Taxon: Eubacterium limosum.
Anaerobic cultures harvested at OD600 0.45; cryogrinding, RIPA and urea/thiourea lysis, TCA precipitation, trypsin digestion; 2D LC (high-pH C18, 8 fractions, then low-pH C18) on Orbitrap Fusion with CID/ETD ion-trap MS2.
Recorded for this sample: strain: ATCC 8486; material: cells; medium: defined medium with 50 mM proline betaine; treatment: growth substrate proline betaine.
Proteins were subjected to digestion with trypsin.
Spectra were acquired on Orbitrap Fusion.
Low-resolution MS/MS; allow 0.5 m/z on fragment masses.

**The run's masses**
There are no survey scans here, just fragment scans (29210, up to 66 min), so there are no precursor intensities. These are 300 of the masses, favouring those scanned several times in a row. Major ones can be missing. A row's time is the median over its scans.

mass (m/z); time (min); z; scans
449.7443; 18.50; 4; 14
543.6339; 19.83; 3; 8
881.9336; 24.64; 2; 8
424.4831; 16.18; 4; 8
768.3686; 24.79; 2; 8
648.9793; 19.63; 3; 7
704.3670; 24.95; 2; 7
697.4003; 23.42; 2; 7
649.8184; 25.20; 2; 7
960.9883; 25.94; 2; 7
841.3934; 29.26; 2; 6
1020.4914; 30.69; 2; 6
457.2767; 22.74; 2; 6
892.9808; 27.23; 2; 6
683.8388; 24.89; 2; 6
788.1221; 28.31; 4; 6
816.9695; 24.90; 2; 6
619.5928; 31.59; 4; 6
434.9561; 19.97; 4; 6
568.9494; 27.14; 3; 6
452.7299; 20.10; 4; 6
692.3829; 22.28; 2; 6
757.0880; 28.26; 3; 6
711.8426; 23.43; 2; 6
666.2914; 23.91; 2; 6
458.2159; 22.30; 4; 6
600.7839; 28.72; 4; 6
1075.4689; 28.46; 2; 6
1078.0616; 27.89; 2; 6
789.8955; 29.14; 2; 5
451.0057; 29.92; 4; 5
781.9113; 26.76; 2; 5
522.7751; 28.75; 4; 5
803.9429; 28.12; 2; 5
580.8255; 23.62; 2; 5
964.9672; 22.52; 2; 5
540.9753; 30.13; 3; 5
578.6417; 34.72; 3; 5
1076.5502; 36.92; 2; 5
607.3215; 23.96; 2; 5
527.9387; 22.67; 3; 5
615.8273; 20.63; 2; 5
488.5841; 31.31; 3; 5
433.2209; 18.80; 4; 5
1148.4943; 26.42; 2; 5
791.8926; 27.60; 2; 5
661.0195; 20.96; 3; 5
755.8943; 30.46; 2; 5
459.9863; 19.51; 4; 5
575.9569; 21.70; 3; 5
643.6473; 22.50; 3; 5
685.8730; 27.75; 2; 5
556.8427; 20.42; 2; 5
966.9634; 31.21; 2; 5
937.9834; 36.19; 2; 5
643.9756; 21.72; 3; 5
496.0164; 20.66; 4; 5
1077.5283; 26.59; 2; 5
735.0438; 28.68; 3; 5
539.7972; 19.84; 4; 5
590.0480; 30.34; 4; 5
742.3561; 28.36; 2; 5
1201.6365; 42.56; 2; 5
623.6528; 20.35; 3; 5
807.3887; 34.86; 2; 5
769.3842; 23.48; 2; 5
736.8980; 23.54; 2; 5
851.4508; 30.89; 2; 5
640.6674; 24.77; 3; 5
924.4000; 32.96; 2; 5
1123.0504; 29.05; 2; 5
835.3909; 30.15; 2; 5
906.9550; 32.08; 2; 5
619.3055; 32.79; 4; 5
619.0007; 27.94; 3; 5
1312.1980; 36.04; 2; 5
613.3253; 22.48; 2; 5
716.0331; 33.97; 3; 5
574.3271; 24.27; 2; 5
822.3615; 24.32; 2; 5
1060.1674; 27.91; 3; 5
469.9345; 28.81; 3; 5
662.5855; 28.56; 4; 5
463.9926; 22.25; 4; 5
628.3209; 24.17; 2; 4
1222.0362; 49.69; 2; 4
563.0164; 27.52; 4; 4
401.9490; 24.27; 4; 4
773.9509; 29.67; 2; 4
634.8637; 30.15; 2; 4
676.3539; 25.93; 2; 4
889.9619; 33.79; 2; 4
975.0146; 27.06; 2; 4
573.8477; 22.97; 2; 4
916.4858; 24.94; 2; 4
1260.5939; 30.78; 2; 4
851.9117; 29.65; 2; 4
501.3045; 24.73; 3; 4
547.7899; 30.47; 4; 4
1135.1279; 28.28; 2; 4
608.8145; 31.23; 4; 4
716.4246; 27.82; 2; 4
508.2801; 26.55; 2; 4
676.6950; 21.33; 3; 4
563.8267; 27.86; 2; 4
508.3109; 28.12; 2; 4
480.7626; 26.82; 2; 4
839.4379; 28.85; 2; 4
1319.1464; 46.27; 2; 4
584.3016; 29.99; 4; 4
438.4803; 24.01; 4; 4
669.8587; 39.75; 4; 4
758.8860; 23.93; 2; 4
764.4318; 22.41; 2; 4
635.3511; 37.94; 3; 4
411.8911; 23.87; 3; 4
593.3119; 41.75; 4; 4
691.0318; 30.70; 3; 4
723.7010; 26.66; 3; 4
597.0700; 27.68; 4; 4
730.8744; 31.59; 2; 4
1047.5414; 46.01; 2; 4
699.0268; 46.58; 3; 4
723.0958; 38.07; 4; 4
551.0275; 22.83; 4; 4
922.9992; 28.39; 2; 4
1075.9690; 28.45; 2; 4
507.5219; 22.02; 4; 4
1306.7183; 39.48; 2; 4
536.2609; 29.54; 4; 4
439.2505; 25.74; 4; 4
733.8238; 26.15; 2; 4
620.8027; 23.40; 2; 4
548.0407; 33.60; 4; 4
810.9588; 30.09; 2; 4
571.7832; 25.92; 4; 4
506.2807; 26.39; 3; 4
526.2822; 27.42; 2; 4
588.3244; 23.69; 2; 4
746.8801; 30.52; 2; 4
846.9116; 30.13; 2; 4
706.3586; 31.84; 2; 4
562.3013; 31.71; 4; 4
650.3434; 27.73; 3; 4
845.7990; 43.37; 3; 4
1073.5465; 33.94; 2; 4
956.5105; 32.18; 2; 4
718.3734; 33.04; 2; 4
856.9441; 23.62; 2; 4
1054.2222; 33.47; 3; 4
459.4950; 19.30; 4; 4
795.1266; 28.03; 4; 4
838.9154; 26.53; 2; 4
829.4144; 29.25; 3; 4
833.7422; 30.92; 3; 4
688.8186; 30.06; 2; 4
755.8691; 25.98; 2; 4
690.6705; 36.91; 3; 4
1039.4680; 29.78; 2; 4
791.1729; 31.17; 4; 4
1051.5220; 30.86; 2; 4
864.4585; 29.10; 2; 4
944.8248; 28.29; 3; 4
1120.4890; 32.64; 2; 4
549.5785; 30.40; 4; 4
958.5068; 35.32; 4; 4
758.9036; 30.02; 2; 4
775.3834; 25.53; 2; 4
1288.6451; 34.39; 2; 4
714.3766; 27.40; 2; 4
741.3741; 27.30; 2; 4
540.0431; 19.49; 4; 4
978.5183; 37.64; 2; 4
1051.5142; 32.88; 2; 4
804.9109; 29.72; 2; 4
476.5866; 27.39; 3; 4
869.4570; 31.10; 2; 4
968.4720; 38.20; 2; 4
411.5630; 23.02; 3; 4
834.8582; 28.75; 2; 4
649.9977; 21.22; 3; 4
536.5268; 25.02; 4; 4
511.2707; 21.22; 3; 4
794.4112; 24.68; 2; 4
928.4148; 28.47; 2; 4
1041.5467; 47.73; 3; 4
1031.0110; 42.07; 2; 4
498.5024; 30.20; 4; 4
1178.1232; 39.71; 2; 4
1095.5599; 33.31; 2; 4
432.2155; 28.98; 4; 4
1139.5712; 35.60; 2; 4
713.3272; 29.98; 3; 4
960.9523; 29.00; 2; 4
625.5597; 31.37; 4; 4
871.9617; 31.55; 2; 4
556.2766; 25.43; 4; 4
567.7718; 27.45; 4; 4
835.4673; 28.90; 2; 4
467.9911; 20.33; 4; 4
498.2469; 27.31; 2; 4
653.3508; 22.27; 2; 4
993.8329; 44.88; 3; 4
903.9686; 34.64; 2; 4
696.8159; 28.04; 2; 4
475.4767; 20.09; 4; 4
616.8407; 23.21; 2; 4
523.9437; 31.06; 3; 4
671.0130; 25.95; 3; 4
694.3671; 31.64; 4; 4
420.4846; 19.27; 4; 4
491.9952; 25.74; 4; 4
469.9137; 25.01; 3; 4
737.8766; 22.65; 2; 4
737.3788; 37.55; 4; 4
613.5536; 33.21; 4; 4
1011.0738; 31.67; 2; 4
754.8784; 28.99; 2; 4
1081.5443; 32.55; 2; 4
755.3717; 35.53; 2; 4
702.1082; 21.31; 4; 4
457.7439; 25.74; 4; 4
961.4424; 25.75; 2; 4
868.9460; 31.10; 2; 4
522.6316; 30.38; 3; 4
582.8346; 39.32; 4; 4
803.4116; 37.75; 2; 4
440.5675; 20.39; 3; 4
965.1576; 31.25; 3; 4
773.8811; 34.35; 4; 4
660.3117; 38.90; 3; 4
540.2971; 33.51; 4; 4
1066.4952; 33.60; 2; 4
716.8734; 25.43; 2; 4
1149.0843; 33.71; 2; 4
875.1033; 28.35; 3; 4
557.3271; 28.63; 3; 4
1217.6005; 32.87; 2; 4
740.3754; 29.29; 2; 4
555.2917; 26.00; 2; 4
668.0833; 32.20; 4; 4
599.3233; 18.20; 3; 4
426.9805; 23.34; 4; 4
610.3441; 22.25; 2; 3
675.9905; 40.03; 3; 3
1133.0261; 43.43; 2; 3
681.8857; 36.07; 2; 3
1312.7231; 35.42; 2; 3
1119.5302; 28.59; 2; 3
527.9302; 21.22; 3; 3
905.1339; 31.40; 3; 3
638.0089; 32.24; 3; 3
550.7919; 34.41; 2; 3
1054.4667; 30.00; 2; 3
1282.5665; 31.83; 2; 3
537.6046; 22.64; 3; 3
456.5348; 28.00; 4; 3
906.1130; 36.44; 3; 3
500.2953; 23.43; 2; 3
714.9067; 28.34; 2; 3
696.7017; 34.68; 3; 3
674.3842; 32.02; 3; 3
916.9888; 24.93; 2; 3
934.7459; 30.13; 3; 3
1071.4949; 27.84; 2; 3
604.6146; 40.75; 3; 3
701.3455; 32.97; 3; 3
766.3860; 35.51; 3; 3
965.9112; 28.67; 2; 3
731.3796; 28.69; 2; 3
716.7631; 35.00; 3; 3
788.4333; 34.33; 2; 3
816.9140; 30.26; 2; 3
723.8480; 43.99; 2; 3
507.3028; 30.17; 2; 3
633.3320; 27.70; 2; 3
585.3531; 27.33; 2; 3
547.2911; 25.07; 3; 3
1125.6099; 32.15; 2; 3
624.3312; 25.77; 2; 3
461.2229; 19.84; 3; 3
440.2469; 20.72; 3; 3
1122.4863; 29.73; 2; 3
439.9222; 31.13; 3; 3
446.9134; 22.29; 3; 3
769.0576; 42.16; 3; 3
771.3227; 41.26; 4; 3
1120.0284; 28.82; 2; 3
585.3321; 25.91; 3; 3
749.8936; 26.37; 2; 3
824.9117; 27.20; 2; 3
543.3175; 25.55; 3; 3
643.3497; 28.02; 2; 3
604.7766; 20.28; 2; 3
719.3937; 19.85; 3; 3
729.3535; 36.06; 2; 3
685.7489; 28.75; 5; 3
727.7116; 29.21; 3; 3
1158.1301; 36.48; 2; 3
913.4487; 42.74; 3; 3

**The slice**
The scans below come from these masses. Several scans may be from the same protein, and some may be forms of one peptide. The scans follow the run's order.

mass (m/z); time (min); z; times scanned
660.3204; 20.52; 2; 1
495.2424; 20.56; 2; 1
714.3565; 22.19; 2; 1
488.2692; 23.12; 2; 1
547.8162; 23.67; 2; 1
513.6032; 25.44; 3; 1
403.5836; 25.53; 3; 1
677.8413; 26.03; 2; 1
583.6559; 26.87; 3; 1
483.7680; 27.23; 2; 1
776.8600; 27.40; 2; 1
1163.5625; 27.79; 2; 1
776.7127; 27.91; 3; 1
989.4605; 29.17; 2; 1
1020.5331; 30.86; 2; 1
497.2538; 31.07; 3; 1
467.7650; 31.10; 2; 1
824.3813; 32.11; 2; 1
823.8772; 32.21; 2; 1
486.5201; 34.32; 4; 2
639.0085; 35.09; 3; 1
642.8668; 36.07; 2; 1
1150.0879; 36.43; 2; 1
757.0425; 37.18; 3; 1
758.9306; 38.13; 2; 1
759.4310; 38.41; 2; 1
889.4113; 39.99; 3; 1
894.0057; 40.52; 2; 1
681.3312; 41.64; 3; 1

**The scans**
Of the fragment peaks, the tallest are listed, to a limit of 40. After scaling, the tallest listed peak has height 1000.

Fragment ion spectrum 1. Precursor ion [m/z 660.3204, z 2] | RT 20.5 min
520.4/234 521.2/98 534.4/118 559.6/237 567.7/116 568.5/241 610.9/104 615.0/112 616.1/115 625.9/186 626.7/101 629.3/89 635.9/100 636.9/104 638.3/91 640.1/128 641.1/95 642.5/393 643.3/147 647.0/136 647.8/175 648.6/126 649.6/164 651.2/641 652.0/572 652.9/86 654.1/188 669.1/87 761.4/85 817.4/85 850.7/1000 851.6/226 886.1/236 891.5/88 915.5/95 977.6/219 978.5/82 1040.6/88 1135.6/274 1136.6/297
Interpretation: AIGTSENIEEEK (secure)
Protein: Stage 0 sporulation protein A homolog (PTZ04_02445, A0ABT5UJN0)
Matched peaks: 651.2 is p-H2O++ | 1135.6 is y10 | 568.5 is y10++ | 977.6 is y8 | 534.4 is y4 | 915.5 is b9 | 629.3 is y5-H2O | 761.4 is y6 | 978.5 is y8 13C

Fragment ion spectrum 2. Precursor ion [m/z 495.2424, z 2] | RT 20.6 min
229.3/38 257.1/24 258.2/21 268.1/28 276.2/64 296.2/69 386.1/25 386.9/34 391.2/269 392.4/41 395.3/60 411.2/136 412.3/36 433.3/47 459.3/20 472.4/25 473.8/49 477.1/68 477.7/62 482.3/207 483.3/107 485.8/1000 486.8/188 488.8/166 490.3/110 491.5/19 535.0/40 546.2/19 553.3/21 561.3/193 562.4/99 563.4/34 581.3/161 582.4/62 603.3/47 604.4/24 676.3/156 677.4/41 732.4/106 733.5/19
Interpretation: EALDAVDEK (secure)
Protein: Peptidase U32 collagenase domain-containing protein (B2M23_10225, A0AAC9W3H3)
Matched peaks: 485.8 is p-H2O++ | 391.2 is y3 | 482.3 is b5-H2O | 561.3 is y5 | 581.3 is b6-H2O | 676.3 is y6 | 411.2 is b4-H2O | 490.3 is y4 | 296.2 is b3-H2O | 276.2 is y2 | 582.4 is b6-H2O 13C | 395.3 is y7++ | 677.4 is y6 13C | 392.4 is y3 13C | 412.3 is b4-H2O 13C | 491.5 is y4 13C

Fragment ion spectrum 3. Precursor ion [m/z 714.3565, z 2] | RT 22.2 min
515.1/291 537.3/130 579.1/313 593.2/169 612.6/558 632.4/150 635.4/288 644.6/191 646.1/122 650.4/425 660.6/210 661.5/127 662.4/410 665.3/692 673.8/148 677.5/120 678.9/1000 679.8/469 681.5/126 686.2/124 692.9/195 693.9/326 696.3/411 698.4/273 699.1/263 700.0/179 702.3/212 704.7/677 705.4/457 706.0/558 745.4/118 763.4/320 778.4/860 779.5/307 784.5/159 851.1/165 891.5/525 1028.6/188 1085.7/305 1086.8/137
Interpretation: GTLAGHIIGC(+57.02)ESGR (secure)
Protein: Peptidase U32 collagenase domain-containing protein (B2M23_10225, A0AAC9W3H3)
Matched peaks: 778.4 is y7 | 665.3 is y6 | 891.5 is y8 | 705.4 is p-H2O++ | 650.4 is b7 | 763.4 is b8 | 579.1 is y11++ | 779.5 is y7 13C | 1085.7 is y10 | 515.1 is y9++ | 635.4 is y12++ | 1028.6 is y9 | 632.4 is b7-H2O | 1086.8 is y10 13C | 537.3 is b6 | 686.2 is y13++ | 745.4 is b8-H2O

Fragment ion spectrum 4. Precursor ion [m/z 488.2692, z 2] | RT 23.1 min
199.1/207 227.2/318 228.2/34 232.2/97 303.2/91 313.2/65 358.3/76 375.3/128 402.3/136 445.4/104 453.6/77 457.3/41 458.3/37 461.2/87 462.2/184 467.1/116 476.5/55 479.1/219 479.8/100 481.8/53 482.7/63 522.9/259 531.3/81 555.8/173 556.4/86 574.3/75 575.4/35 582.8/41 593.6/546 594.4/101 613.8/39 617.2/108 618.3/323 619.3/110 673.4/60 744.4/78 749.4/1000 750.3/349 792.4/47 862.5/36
Interpretation: ILMSEVAGR (secure)
Protein: Citramalate synthase (B2M23_20195, A0AAC9QX62)
Matched peaks: 749.4 is y7 | 750.3 is y7 13C | 618.3 is y6 | 227.2 is b2 | 479.1 is p-H2O++ | 199.1 is a2 | 402.3 is y4 | 375.3 is y7++ | 619.3 is y6 13C | 445.4 is b4 | 232.2 is y2 | 303.2 is y3 | 531.3 is y5 | 744.4 is b7 | 358.3 is b3 | 574.3 is b5 | 673.4 is b6 | 862.5 is y8 | 575.4 is b5 13C

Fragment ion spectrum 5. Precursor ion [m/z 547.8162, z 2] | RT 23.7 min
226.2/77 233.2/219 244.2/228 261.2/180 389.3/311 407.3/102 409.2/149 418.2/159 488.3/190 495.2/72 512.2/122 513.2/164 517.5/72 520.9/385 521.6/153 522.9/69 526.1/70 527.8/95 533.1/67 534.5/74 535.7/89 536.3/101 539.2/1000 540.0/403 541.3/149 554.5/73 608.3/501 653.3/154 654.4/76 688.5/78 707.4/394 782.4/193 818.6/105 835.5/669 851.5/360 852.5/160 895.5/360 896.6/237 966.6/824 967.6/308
Interpretation: KALEVFYPK (secure)
Protein: Citramalate synthase (B2M23_20195, A0AAC9QX62)
Matched peaks: 539.2 is p-H2O++ | 966.6 is y8 | 851.5 is b7 | 895.5 is y7 | 389.3 is y3-H2O | 967.6 is y8 13C | 896.6 is y7 13C | 244.2 is y2 | 782.4 is y6 | 852.5 is b7 13C | 653.3 is y5 | 541.3 is b5 | 407.3 is y3 | 536.3 is y4-H2O | 688.5 is b6 | 226.2 is y2-H2O | 654.4 is y5 13C | 554.5 is y4

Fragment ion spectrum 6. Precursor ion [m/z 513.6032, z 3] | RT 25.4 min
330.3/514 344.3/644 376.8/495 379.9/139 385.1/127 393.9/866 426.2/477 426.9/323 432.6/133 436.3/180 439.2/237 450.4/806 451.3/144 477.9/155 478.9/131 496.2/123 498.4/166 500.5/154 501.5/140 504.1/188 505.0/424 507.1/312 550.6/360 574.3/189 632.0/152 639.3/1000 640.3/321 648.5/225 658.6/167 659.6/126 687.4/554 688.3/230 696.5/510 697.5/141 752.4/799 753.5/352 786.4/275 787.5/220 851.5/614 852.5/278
Interpretation: not identified

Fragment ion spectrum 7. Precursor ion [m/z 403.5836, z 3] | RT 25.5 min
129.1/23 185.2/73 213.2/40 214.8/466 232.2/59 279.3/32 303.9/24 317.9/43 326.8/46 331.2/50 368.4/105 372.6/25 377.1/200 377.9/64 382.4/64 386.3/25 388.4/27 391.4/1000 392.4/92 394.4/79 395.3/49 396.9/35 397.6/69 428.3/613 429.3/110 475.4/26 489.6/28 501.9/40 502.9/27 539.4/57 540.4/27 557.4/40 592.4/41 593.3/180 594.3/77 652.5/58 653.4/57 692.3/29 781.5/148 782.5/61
Interpretation: KPLLSLEPVGR (secure)
Protein: Peptidase U32 collagenase domain-containing protein (B2M23_10225, A0AAC9W3H3)
Matched peaks: 391.4 is b7++ | 428.3 is y4 | 214.8 is y4++ | 781.5 is b7 | 429.3 is y4 13C | 782.5 is b7 13C | 232.2 is y2 | 652.5 is b6 | 539.4 is b5 | 331.2 is y3 | 557.4 is y5 | 279.3 is y5++ | 489.6 is b9++ | 540.4 is b5 13C

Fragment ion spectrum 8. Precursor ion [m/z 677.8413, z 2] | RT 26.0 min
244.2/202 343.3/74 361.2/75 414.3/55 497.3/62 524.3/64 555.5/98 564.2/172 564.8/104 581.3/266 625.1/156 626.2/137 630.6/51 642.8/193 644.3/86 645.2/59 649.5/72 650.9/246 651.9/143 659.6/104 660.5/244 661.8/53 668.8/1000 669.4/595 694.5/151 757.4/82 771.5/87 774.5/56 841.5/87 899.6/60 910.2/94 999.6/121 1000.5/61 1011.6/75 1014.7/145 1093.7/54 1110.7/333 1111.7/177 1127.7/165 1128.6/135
Interpretation: QVQGTFLGYGER (secure)
Protein: Citramalate synthase (B2M23_20195, A0AAC9QX62)
Matched peaks: 668.8 is p-H2O++ | 1110.7 is y10-NH3 | 581.3 is y5 | 1111.7 is y10-NH3 13C | 1127.7 is y10 | 694.5 is y6 | 1128.6 is y10 13C | 999.6 is y9 | 555.5 is y10-H2O++ | 841.5 is y7 | 644.3 is b6-NH3 | 757.4 is b7-NH3 | 361.2 is y3 | 343.3 is y3-H2O | 524.3 is y4 | 497.3 is b5-NH3 | 1000.5 is y9 13C | 774.5 is b7

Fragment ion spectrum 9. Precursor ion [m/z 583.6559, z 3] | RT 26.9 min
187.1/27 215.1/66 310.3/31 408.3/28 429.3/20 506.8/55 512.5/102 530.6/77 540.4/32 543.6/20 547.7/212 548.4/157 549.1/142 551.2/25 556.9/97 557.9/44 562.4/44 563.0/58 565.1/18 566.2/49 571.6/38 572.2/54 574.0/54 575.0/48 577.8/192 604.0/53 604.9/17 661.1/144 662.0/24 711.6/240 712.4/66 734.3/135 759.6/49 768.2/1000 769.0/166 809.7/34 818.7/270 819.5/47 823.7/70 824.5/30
Interpretation: ITLTNIYDSTQKPVR (secure)
Protein: Stage 0 sporulation protein A homolog (PTZ04_02445, A0ABT5UJN0)
Matched peaks: 768.2 is y13++ | 818.7 is y14++ | 711.6 is y12++ | 547.7 is y9++ | 577.8 is p-H2O+++ | 661.1 is y11++ | 512.5 is y13+++ | 215.1 is b2 | 604.0 is y10++ | 310.3 is b3-H2O | 408.3 is y7++ | 187.1 is a2 | 429.3 is b4

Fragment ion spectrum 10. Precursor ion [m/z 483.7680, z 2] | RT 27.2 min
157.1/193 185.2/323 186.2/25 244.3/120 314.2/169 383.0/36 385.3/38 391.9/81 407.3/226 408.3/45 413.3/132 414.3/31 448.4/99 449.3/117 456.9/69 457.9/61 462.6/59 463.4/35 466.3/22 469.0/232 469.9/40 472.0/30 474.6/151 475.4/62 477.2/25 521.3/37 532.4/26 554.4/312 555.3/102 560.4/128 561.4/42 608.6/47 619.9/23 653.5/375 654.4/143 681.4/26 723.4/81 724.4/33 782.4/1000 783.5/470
Against scan 5, this peptide measures about 128.10 Da lighter. Shared peaks include scan 5's y2, y3, y4, y5 and y6. Moved by the same mass: that scan's b5 to 413.3 (b4 here), b6 to 560.4 (b5 here), b7 to 723.4 (b6 here).
Interpretation: ALEVFYPK (secure)
Protein: Citramalate synthase (B2M23_20195, A0AAC9QX62)
Matched peaks: 782.4 is y6 | 783.5 is y6 13C | 653.5 is y5 | 185.2 is b2 | 554.4 is y4 | 407.3 is y3 | 157.1 is a2 | 314.2 is b3 | 474.6 is p-H2O++ | 654.4 is y5 13C | 413.3 is b4 | 560.4 is b5 | 244.3 is y2 | 555.3 is y4 13C | 448.4 is y7++ | 723.4 is b6 | 391.9 is y6++ | 408.3 is y3 13C | 561.4 is b5 13C | 385.3 is a4 | 724.4 is b6 13C | 414.3 is b4 13C | 532.4 is a5

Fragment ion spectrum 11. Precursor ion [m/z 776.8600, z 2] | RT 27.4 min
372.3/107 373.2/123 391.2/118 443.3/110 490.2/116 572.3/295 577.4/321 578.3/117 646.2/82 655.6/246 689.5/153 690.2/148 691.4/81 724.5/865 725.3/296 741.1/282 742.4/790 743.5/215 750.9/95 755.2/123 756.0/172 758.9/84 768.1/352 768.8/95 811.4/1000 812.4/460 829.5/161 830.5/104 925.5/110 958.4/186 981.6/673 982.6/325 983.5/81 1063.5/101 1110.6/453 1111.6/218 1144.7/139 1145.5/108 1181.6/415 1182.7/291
Interpretation: DGAQAEGISFSVEDK (secure)
Protein: Citramalate synthase (B2M23_20195, A0AAC9QX62)
Matched peaks: 811.4 is y7 | 724.5 is y6 | 742.4 is b8 | 981.6 is y9 | 812.4 is y7 13C | 1110.6 is y10 | 1181.6 is y11 | 768.1 is p-H2O++ | 982.6 is y9 13C | 577.4 is y5 | 572.3 is b6 | 1182.7 is y11 13C | 655.6 is y12++ | 1111.6 is y10 13C | 743.5 is b8 13C | 958.4 is b10-H2O | 829.5 is b9 | 1144.7 is b12-H2O | 373.2 is y3-H2O | 391.2 is y3 | 578.3 is y5 13C | 490.2 is y4 | 443.3 is b5 | 1145.5 is b12-H2O 13C | 372.3 is b4 | 830.5 is b9 13C | 1063.5 is b11

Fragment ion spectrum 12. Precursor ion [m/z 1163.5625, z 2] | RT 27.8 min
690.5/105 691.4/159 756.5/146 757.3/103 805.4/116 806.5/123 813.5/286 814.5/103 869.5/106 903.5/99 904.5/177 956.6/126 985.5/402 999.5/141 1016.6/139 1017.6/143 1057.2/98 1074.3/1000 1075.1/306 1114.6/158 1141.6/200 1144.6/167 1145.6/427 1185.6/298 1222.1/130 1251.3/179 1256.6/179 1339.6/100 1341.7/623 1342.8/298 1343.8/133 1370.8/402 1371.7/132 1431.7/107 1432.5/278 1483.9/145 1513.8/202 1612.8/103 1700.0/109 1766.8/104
Interpretation: VNVEGQSEINAAEGDGPVNALDK (secure)
Protein: Citramalate synthase (B2M23_20195, A0AAC9QX62)
Matched peaks: 1341.7 is b13 | 985.5 is y10 | 1370.8 is y14 | 1342.8 is b13 13C | 1185.6 is y12 | 813.5 is y8 | 1513.8 is b15 | 1141.6 is b11 | 1256.6 is y13 | 1114.6 is y11 | 756.5 is y7 | 1483.9 is y15 | 1371.7 is y14 13C | 956.6 is b9 | 1700.0 is y17 | 1766.8 is b18 | 814.5 is y8 13C | 1612.8 is y16 | 1057.2 is y21++

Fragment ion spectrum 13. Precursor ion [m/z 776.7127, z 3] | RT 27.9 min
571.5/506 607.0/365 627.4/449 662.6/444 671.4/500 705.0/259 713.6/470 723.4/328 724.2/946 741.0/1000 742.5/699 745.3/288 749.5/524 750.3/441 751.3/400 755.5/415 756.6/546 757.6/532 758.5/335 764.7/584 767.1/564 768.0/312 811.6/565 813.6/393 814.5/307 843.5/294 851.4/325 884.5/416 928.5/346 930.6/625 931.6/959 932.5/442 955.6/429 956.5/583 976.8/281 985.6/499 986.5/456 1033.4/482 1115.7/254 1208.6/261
Interpretation: VNVEGQSEINAAEGDGPVNALDK isolated at M+2 (probable)
Protein: Citramalate synthase (B2M23_20195, A0AAC9QX62)
Matched peaks: 742.5 is y15++ | 956.5 is b9 | 756.6 is y7 | 571.5 is b11++ | 671.4 is b13++ | 985.6 is y10 | 1033.4 is b21++ | 627.4 is b6 | 813.6 is y8 | 607.0 is b12++ | 928.5 is y9 | 843.5 is b8 | 976.8 is b20++

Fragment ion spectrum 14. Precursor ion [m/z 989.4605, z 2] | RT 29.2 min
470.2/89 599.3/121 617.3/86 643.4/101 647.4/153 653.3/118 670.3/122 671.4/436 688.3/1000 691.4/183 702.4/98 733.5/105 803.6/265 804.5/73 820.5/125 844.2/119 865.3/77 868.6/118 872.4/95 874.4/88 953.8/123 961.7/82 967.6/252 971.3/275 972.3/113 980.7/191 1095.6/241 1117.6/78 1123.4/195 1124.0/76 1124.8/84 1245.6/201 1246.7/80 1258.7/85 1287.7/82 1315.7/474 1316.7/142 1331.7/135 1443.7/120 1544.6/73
Interpretation: ELEYQGYQFEGAESSIK (secure)
Protein: Citramalate synthase (B2M23_20195, A0AAC9QX62)
Matched peaks: 1315.7 is y12 | 967.6 is y9 | 1095.6 is y10 | 980.7 is p-H2O++ | 691.4 is y7 | 1316.7 is y12 13C | 820.5 is y8 | 1443.7 is y13 | 868.6 is y15++ | 702.4 is b6-H2O | 1258.7 is y11 | 1287.7 is b10 | 865.3 is b7-H2O | 1544.6 is b13

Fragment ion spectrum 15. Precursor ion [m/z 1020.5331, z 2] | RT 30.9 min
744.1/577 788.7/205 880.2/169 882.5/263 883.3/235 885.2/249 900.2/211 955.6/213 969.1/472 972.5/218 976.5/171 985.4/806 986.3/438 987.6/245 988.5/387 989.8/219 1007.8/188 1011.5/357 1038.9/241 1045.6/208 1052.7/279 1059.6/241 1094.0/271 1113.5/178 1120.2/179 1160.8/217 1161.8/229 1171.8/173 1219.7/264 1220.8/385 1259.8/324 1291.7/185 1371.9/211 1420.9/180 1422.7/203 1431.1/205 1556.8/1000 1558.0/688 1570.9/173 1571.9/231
Interpretation: LALGEPAEVTAEAGEQVVTR (probable)
Protein: Peptidase U32 collagenase domain-containing protein (B2M23_10225, A0AAC9W3H3)
Matched peaks: 1556.8 is y15 | 1558.0 is y15 13C | 988.5 is y9 | 1011.5 is p-H2O++ | 1259.8 is y12 | 1052.7 is b11 | 1059.6 is y10 | 1160.8 is y11 | 1371.9 is y13-NH3 | 788.7 is y7 | 1291.7 is b14-H2O | 1420.9 is b15-H2O

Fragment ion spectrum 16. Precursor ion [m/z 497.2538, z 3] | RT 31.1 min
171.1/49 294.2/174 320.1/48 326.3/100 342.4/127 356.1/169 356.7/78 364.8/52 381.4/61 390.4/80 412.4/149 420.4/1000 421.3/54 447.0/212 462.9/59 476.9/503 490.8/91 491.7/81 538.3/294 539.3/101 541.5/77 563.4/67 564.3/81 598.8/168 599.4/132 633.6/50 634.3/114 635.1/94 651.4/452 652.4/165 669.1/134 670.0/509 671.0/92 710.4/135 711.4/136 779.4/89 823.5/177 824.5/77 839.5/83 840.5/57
Interpretation: YRPFFQIEDFK (secure)
Protein: Citramalate synthase (B2M23_20195, A0AAC9QX62)
Matched peaks: 420.4 is b6++ | 476.9 is b7++ | 651.4 is y5 | 538.3 is y4 | 294.2 is y2 | 356.1 is b5++ | 598.8 is b9++ | 652.4 is y5 13C | 711.4 is b5 | 634.3 is y5-NH3 | 539.3 is y4 13C | 326.3 is y5++ | 779.4 is y6 | 839.5 is b6 | 564.3 is b4 | 390.4 is y6++ | 541.5 is b8++ | 381.4 is y6-H2O++ | 840.5 is b6 13C | 320.1 is b2

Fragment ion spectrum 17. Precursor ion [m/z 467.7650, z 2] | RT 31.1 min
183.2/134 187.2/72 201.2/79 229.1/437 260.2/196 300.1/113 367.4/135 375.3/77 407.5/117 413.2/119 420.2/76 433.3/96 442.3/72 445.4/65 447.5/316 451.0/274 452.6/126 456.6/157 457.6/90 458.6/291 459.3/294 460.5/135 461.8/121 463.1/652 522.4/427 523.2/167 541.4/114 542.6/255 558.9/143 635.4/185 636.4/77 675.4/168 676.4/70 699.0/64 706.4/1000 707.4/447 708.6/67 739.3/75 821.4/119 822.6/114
Interpretation: IDALFDLK (secure)
Protein: Peptidase U32 collagenase domain-containing protein (B2M23_10225, A0AAC9W3H3)
Matched peaks: 706.4 is y6 | 707.4 is y6 13C | 229.1 is b2 | 522.4 is y4 | 458.6 is p-H2O++ | 260.2 is y2 | 635.4 is y5 | 675.4 is b6 | 523.2 is y4 13C | 413.2 is b4 | 821.4 is y7 | 300.1 is b3 | 201.2 is a2 | 375.3 is y3 | 636.4 is y5 13C | 676.4 is b6 13C

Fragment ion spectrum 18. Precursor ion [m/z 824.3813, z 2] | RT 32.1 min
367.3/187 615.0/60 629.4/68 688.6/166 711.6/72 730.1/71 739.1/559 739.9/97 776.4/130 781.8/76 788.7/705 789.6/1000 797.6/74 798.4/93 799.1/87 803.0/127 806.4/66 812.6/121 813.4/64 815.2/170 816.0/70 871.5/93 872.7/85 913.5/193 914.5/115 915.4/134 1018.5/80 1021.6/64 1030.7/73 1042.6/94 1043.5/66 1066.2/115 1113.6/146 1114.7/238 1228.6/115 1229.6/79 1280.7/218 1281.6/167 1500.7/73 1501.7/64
Interpretation: AVTFDAEHFFDGYK isolated at M+1 (secure)
Protein: Citramalate synthase (B2M23_20195, A0AAC9QX62)
Matched peaks: 788.7 is y13++ | 739.1 is y12++ | 1280.7 is b11 | 913.5 is y7 | 367.3 is y3 | 815.2 is p-H2O++ | 1281.6 is b11 13C | 688.6 is y11++ | 1113.6 is y9 | 776.4 is y6 | 1228.6 is y10 | 914.5 is y7 13C | 1042.6 is y8 | 871.5 is b8 | 1018.5 is b9 | 1229.6 is y10 13C | 1500.7 is b13 | 730.1 is y12-H2O++ | 629.4 is y5 | 1043.5 is y8 13C | 1501.7 is b13 13C | 615.0 is y10++

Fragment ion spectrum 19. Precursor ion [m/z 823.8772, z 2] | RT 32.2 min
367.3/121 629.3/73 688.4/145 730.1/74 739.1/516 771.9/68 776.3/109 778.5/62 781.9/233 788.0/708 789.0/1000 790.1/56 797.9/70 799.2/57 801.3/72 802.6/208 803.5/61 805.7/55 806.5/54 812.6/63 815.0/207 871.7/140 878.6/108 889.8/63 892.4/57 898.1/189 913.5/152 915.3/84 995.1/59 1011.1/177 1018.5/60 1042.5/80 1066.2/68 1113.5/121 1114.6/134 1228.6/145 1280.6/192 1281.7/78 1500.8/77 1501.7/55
Interpretation: AVTFDAEHFFDGYK (secure)
Protein: Citramalate synthase (B2M23_20195, A0AAC9QX62)
Matched peaks: 739.1 is y12++ | 815.0 is p-H2O++ | 1280.6 is b11 | 913.5 is y7 | 688.4 is y11++ | 1228.6 is y10 | 1113.5 is y9 | 367.3 is y3 | 776.3 is y6 | 1042.5 is y8 | 1281.7 is b11 13C | 1500.8 is b13 | 629.3 is y5 | 1018.5 is b9 | 1501.7 is b13 13C

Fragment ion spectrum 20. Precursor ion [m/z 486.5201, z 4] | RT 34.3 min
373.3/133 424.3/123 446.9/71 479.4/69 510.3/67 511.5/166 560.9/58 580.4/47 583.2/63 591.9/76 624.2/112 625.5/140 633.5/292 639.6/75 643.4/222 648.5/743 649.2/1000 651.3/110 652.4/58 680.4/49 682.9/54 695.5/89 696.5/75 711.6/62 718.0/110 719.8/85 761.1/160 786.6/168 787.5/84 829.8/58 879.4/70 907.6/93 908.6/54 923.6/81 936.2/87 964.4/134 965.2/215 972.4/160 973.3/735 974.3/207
Interpretation: none found

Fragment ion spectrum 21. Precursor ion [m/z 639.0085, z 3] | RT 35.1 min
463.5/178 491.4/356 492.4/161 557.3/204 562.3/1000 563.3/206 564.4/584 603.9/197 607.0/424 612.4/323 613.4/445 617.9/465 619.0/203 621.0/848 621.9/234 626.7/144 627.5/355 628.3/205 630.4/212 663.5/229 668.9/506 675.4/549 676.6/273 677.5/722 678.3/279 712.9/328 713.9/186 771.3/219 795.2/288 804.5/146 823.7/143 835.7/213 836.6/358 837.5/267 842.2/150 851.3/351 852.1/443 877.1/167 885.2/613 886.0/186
Interpretation: VNLYHQGLSDLLANMVK (secure)
Protein: Stage 0 sporulation protein A homolog (PTZ04_02445, A0ABT5UJN0)
Matched peaks: 562.3 is y5 | 621.0 is b11++ | 677.5 is b12++ | 885.2 is b16++ | 564.4 is b10++ | 675.4 is y6 | 491.4 is y4 | 627.5 is b5 | 851.3 is y15++ | 712.9 is b13++ | 795.2 is y14++ | 676.6 is y6 13C | 835.7 is b15++ | 563.3 is y5 13C | 463.5 is b8++

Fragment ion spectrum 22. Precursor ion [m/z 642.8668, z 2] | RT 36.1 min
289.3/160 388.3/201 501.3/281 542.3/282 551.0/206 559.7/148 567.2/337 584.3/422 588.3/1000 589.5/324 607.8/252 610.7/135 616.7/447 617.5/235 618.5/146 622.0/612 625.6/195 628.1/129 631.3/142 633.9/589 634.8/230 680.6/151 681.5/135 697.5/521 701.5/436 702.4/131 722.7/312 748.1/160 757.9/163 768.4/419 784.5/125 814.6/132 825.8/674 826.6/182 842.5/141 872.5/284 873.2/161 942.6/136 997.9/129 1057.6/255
Interpretation: NLDQLLSLVNR (secure)
Protein: Stage 0 sporulation protein A homolog (PTZ04_02445, A0ABT5UJN0)
Matched peaks: 588.3 is y5 | 633.9 is p-H2O++ | 697.5 is b6 | 701.5 is y6 | 584.3 is b5 | 589.5 is y5 13C | 501.3 is y4 | 1057.6 is y9 | 388.3 is y3 | 289.3 is y2 | 942.6 is y8 | 814.6 is y7 | 702.4 is y6 13C | 784.5 is b7

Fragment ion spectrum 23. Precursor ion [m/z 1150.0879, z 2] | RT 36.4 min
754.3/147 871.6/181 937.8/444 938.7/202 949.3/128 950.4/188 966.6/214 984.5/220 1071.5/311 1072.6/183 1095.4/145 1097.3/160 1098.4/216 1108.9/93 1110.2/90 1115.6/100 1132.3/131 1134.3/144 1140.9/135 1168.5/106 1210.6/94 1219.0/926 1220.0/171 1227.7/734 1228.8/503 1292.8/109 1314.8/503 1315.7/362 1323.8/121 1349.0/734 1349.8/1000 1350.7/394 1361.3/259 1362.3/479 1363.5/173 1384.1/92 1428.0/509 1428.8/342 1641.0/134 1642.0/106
Interpretation: EWQVDGGVLSPELSAAEAAGLAK isolated at M+1 (uncertain)
Protein: Peptidase U32 collagenase domain-containing protein (B2M23_10225, A0AAC9W3H3), if the peptide is right
Matched peaks: 1227.7 is y13 | 1428.0 is y15 | 1228.8 is y13 13C | 1314.8 is y14 | 1315.7 is y14 13C | 1428.8 is y15 13C | 1071.5 is b10 | 984.5 is b9 | 966.6 is b9-H2O | 1072.6 is b10 13C | 871.6 is b8 | 754.3 is b7-H2O | 1140.9 is p-H2O++ | 1641.0 is y18 | 1642.0 is y18 13C | 1168.5 is b11

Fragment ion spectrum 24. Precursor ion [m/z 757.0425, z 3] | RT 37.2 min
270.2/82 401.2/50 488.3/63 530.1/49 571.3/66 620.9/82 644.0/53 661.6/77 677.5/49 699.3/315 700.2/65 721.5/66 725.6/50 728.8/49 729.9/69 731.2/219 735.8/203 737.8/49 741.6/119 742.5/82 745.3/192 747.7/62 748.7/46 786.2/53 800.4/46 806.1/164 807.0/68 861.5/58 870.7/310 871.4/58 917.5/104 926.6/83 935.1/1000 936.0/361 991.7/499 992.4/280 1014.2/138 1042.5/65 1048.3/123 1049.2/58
Interpretation: SSLIEEQEIVNEMAHALAER (secure)
Protein: Stage 0 sporulation protein A homolog (PTZ04_02445, A0ABT5UJN0)
Matched peaks: 935.1 is y16++ | 991.7 is y17++ | 699.3 is y18+++ | 870.7 is y15++ | 806.1 is y14++ | 1048.3 is y18++ or b19++ | 741.6 is y13++ | 270.2 is b3-H2O | 620.9 is y11++ | 571.3 is y10++ | 488.3 is y4 | 861.5 is y15-H2O++ | 401.2 is b4 | 530.1 is b5

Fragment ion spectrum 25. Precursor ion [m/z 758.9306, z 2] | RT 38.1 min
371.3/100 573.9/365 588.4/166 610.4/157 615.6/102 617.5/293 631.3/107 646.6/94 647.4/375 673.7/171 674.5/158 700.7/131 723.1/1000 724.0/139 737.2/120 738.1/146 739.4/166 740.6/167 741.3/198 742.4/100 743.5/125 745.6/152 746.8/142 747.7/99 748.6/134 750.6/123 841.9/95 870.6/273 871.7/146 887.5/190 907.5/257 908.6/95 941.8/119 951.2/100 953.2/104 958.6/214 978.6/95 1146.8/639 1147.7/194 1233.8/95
Interpretation: GIISPAAFIPVFER (probable)
Protein: Stage 0 sporulation protein A homolog (PTZ04_02445, A0ABT5UJN0)
Matched peaks: 1146.8 is y10 | 647.4 is y5 | 573.9 is y10++ | 617.5 is y11++ | 870.6 is b9 | 907.5 is y7 | 1147.7 is y10 13C | 739.4 is b8-H2O | 610.4 is b7 | 871.7 is b9 13C | 743.5 is y6-NH3 | 371.3 is b4 | 1233.8 is y11 | 978.6 is y8 | 908.6 is y7 13C

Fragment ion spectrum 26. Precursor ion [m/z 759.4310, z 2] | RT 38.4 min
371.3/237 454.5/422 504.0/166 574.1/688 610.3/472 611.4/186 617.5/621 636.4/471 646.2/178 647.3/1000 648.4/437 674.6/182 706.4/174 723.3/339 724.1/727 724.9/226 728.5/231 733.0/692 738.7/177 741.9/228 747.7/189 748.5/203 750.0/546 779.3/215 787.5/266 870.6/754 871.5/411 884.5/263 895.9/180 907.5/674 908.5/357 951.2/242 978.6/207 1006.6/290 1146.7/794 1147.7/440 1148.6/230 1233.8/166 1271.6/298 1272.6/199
Interpretation: GIISPAAFIPVFER isolated at M+1 (favoured)
Protein: Stage 0 sporulation protein A homolog (PTZ04_02445, A0ABT5UJN0), if the peptide is right
Matched peaks: 647.3 is y5 | 1146.7 is y10 | 870.6 is b9 | 574.1 is y10++ | 907.5 is y7 | 617.5 is y11++ | 750.0 is p-H2O++ | 610.3 is b7 | 1147.7 is y10 13C | 648.4 is y5 13C | 454.5 is y7++ | 871.5 is b9 13C | 908.5 is y7 13C | 371.3 is b4 | 978.6 is y8 | 611.4 is b7 13C | 1233.8 is y11

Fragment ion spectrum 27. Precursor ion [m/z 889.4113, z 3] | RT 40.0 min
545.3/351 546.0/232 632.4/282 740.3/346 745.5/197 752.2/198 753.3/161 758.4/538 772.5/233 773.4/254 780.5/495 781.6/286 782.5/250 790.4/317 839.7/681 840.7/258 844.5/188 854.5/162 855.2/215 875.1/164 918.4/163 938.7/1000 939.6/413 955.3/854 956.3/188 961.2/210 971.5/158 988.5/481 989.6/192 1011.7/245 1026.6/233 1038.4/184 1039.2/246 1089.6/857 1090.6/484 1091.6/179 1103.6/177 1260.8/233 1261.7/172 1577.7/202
Interpretation: GGAEC(+57.02)VALC(+57.02)DTN(+0.98)GGTLPMEIMEIVK (uncertain)
Protein: Citramalate synthase (B2M23_20195, A0AAC9QX62), if the peptide is right
Matched peaks: 1089.6 is y9 | 955.3 is y17++ | 758.4 is b8 | 780.5 is b16-H2O++ | 1090.6 is y9 13C | 545.3 is y9++ | 740.3 is b8-H2O | 1011.7 is y18++ | 1260.8 is b24++ | 1577.7 is b16 | 844.5 is y7-NH3 | 875.1 is y16++ | 918.4 is b9

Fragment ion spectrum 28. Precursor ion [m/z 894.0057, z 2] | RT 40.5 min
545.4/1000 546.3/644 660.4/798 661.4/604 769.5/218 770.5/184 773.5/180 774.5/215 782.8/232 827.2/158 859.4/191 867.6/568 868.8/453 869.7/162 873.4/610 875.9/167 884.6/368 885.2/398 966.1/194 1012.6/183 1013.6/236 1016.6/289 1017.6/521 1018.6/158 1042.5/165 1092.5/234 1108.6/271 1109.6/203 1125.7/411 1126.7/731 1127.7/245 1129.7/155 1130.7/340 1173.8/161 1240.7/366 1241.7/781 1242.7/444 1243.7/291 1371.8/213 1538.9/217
Interpretation: STIIQLIN(+0.98)EIDPSLTK isolated at M+1 (uncertain); alternatively STIIQLINEIDPSLTK isolated at M+2 (uncertain); alternatively STIIQ(+0.98)LINEIDPSLTK isolated at M+1 (outside chance)
Protein: Citramalate synthase (B2M23_20195, A0AAC9QX62)
Matched peaks (first sequence): 545.4 is y5 | 660.4 is y6 | 1241.7 is b11 | 1126.7 is b10 | 1017.6 is y9 | 1242.7 is b11 13C | 1130.7 is y10 | 1243.7 is y11 | 1108.6 is b10-H2O | 1127.7 is b10 13C | 1013.6 is b9 | 769.5 is b7 | 1538.9 is b14 | 1371.8 is y12 | 773.5 is y7 | 1018.6 is y9 13C

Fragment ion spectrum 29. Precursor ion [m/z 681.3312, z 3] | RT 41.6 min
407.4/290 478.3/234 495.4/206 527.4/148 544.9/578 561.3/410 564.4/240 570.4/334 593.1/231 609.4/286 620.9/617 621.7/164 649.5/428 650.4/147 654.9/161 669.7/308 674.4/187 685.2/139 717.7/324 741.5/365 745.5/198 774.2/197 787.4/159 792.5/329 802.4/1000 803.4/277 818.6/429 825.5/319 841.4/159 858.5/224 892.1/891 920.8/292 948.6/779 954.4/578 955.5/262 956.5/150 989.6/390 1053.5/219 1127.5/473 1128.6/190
Interpretation: TTLDENLAMVEDTMAFLK (secure)
Protein: Citramalate synthase (B2M23_20195, A0AAC9QX62)
Matched peaks: 892.1 is b16++ | 948.6 is b17++ | 544.9 is b10++ | 954.4 is y8 | 818.6 is b15++ | 989.6 is b9 | 717.7 is b13++ | 825.5 is y7 | 920.8 is y16++ | 407.4 is y3 | 609.4 is y5 | 955.5 is y8 13C | 478.3 is y4 | 593.1 is y10++ | 858.5 is b8 | 1053.5 is y9 | 495.4 is b9++ | 674.4 is b6 | 841.4 is b8-NH3 | 787.4 is b7 | 527.4 is y9++ | 685.2 is y12++

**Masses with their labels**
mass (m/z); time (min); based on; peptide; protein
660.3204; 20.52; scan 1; AIGTSENIEEEK; Stage 0 sporulation protein A homolog (A0ABT5UJN0)
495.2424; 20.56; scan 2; EALDAVDEK; Peptidase U32 collagenase domain-containing protein (A0AAC9W3H3)
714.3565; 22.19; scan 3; GTLAGHIIGC(+57.02)ESGR; Peptidase U32 collagenase domain-containing protein (A0AAC9W3H3)
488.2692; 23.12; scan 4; ILMSEVAGR; Citramalate synthase (A0AAC9QX62)
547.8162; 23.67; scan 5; KALEVFYPK; Citramalate synthase (A0AAC9QX62)
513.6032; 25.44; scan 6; unlabelled; -
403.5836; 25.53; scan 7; KPLLSLEPVGR; Peptidase U32 collagenase domain-containing protein (A0AAC9W3H3)
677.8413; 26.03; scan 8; QVQGTFLGYGER; Citramalate synthase (A0AAC9QX62)
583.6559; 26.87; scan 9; ITLTNIYDSTQKPVR; Stage 0 sporulation protein A homolog (A0ABT5UJN0)
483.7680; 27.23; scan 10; ALEVFYPK; Citramalate synthase (A0AAC9QX62)
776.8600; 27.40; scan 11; DGAQAEGISFSVEDK; Citramalate synthase (A0AAC9QX62)
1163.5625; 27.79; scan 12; VNVEGQSEINAAEGDGPVNALDK; Citramalate synthase (A0AAC9QX62)
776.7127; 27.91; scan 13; VNVEGQSEINAAEGDGPVNALDK isolated at M+2; Citramalate synthase (A0AAC9QX62)
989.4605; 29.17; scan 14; ELEYQGYQFEGAESSIK; Citramalate synthase (A0AAC9QX62)
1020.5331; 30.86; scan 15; LALGEPAEVTAEAGEQVVTR; Peptidase U32 collagenase domain-containing protein (A0AAC9W3H3)
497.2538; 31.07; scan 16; YRPFFQIEDFK; Citramalate synthase (A0AAC9QX62)
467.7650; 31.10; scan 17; IDALFDLK; Peptidase U32 collagenase domain-containing protein (A0AAC9W3H3)
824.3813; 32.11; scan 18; AVTFDAEHFFDGYK isolated at M+1; Citramalate synthase (A0AAC9QX62)
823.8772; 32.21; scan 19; AVTFDAEHFFDGYK; Citramalate synthase (A0AAC9QX62)
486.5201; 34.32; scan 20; unlabelled; -
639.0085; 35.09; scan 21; VNLYHQGLSDLLANMVK; Stage 0 sporulation protein A homolog (A0ABT5UJN0)
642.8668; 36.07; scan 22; NLDQLLSLVNR; Stage 0 sporulation protein A homolog (A0ABT5UJN0)
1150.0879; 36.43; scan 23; EWQVDGGVLSPELSAAEAAGLAK isolated at M+1 (uncertain); Peptidase U32 collagenase domain-containing protein (A0AAC9W3H3), if the peptide is right
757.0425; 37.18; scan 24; SSLIEEQEIVNEMAHALAER; Stage 0 sporulation protein A homolog (A0ABT5UJN0)
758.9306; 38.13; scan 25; GIISPAAFIPVFER; Stage 0 sporulation protein A homolog (A0ABT5UJN0)
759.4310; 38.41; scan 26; GIISPAAFIPVFER isolated at M+1 (uncertain); Stage 0 sporulation protein A homolog (A0ABT5UJN0), if the peptide is right
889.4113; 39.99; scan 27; GGAEC(+57.02)VALC(+57.02)DTN(+0.98)GGTLPMEIMEIVK (uncertain); Citramalate synthase (A0AAC9QX62), if the peptide is right
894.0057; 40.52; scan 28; STIIQLIN(+0.98)EIDPSLTK isolated at M+1 (uncertain); Citramalate synthase (A0AAC9QX62)
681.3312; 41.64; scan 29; TTLDENLAMVEDTMAFLK; Citramalate synthase (A0AAC9QX62)

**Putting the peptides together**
- Scans 1, 9, 21, 22, 24 and 25: 6 peptides of Stage 0 sporulation protein A homolog (PTZ04_02445, A0ABT5UJN0). These scans cover residues 291-310, 342-355, 394-410, 431-441, 800-814 and 1212-1223 of its 1516 residues. Scan 26 may belong here too.
- Scans 2, 3, 7, 15 and 17: 5 peptides of Peptidase U32 collagenase domain-containing protein (B2M23_10225, A0AAC9W3H3). These scans cover residues 260-268, 308-321, 350-357, 417-436 and 526-536 of its 800 residues. Scan 23 may belong here too.
- Scans 4, 5, 8, 10, 11, 12, 13, 14, 16, 18, 19, 28 and 29: 11 peptides of Citramalate synthase (B2M23_20195, A0AAC9QX62). These scans cover residues 14-28, 118-135, 140-153, 228-239, 328-352, 366-382, 392-402, 422-444 and 448-456 of its 531 residues. Scan 27 may belong here too.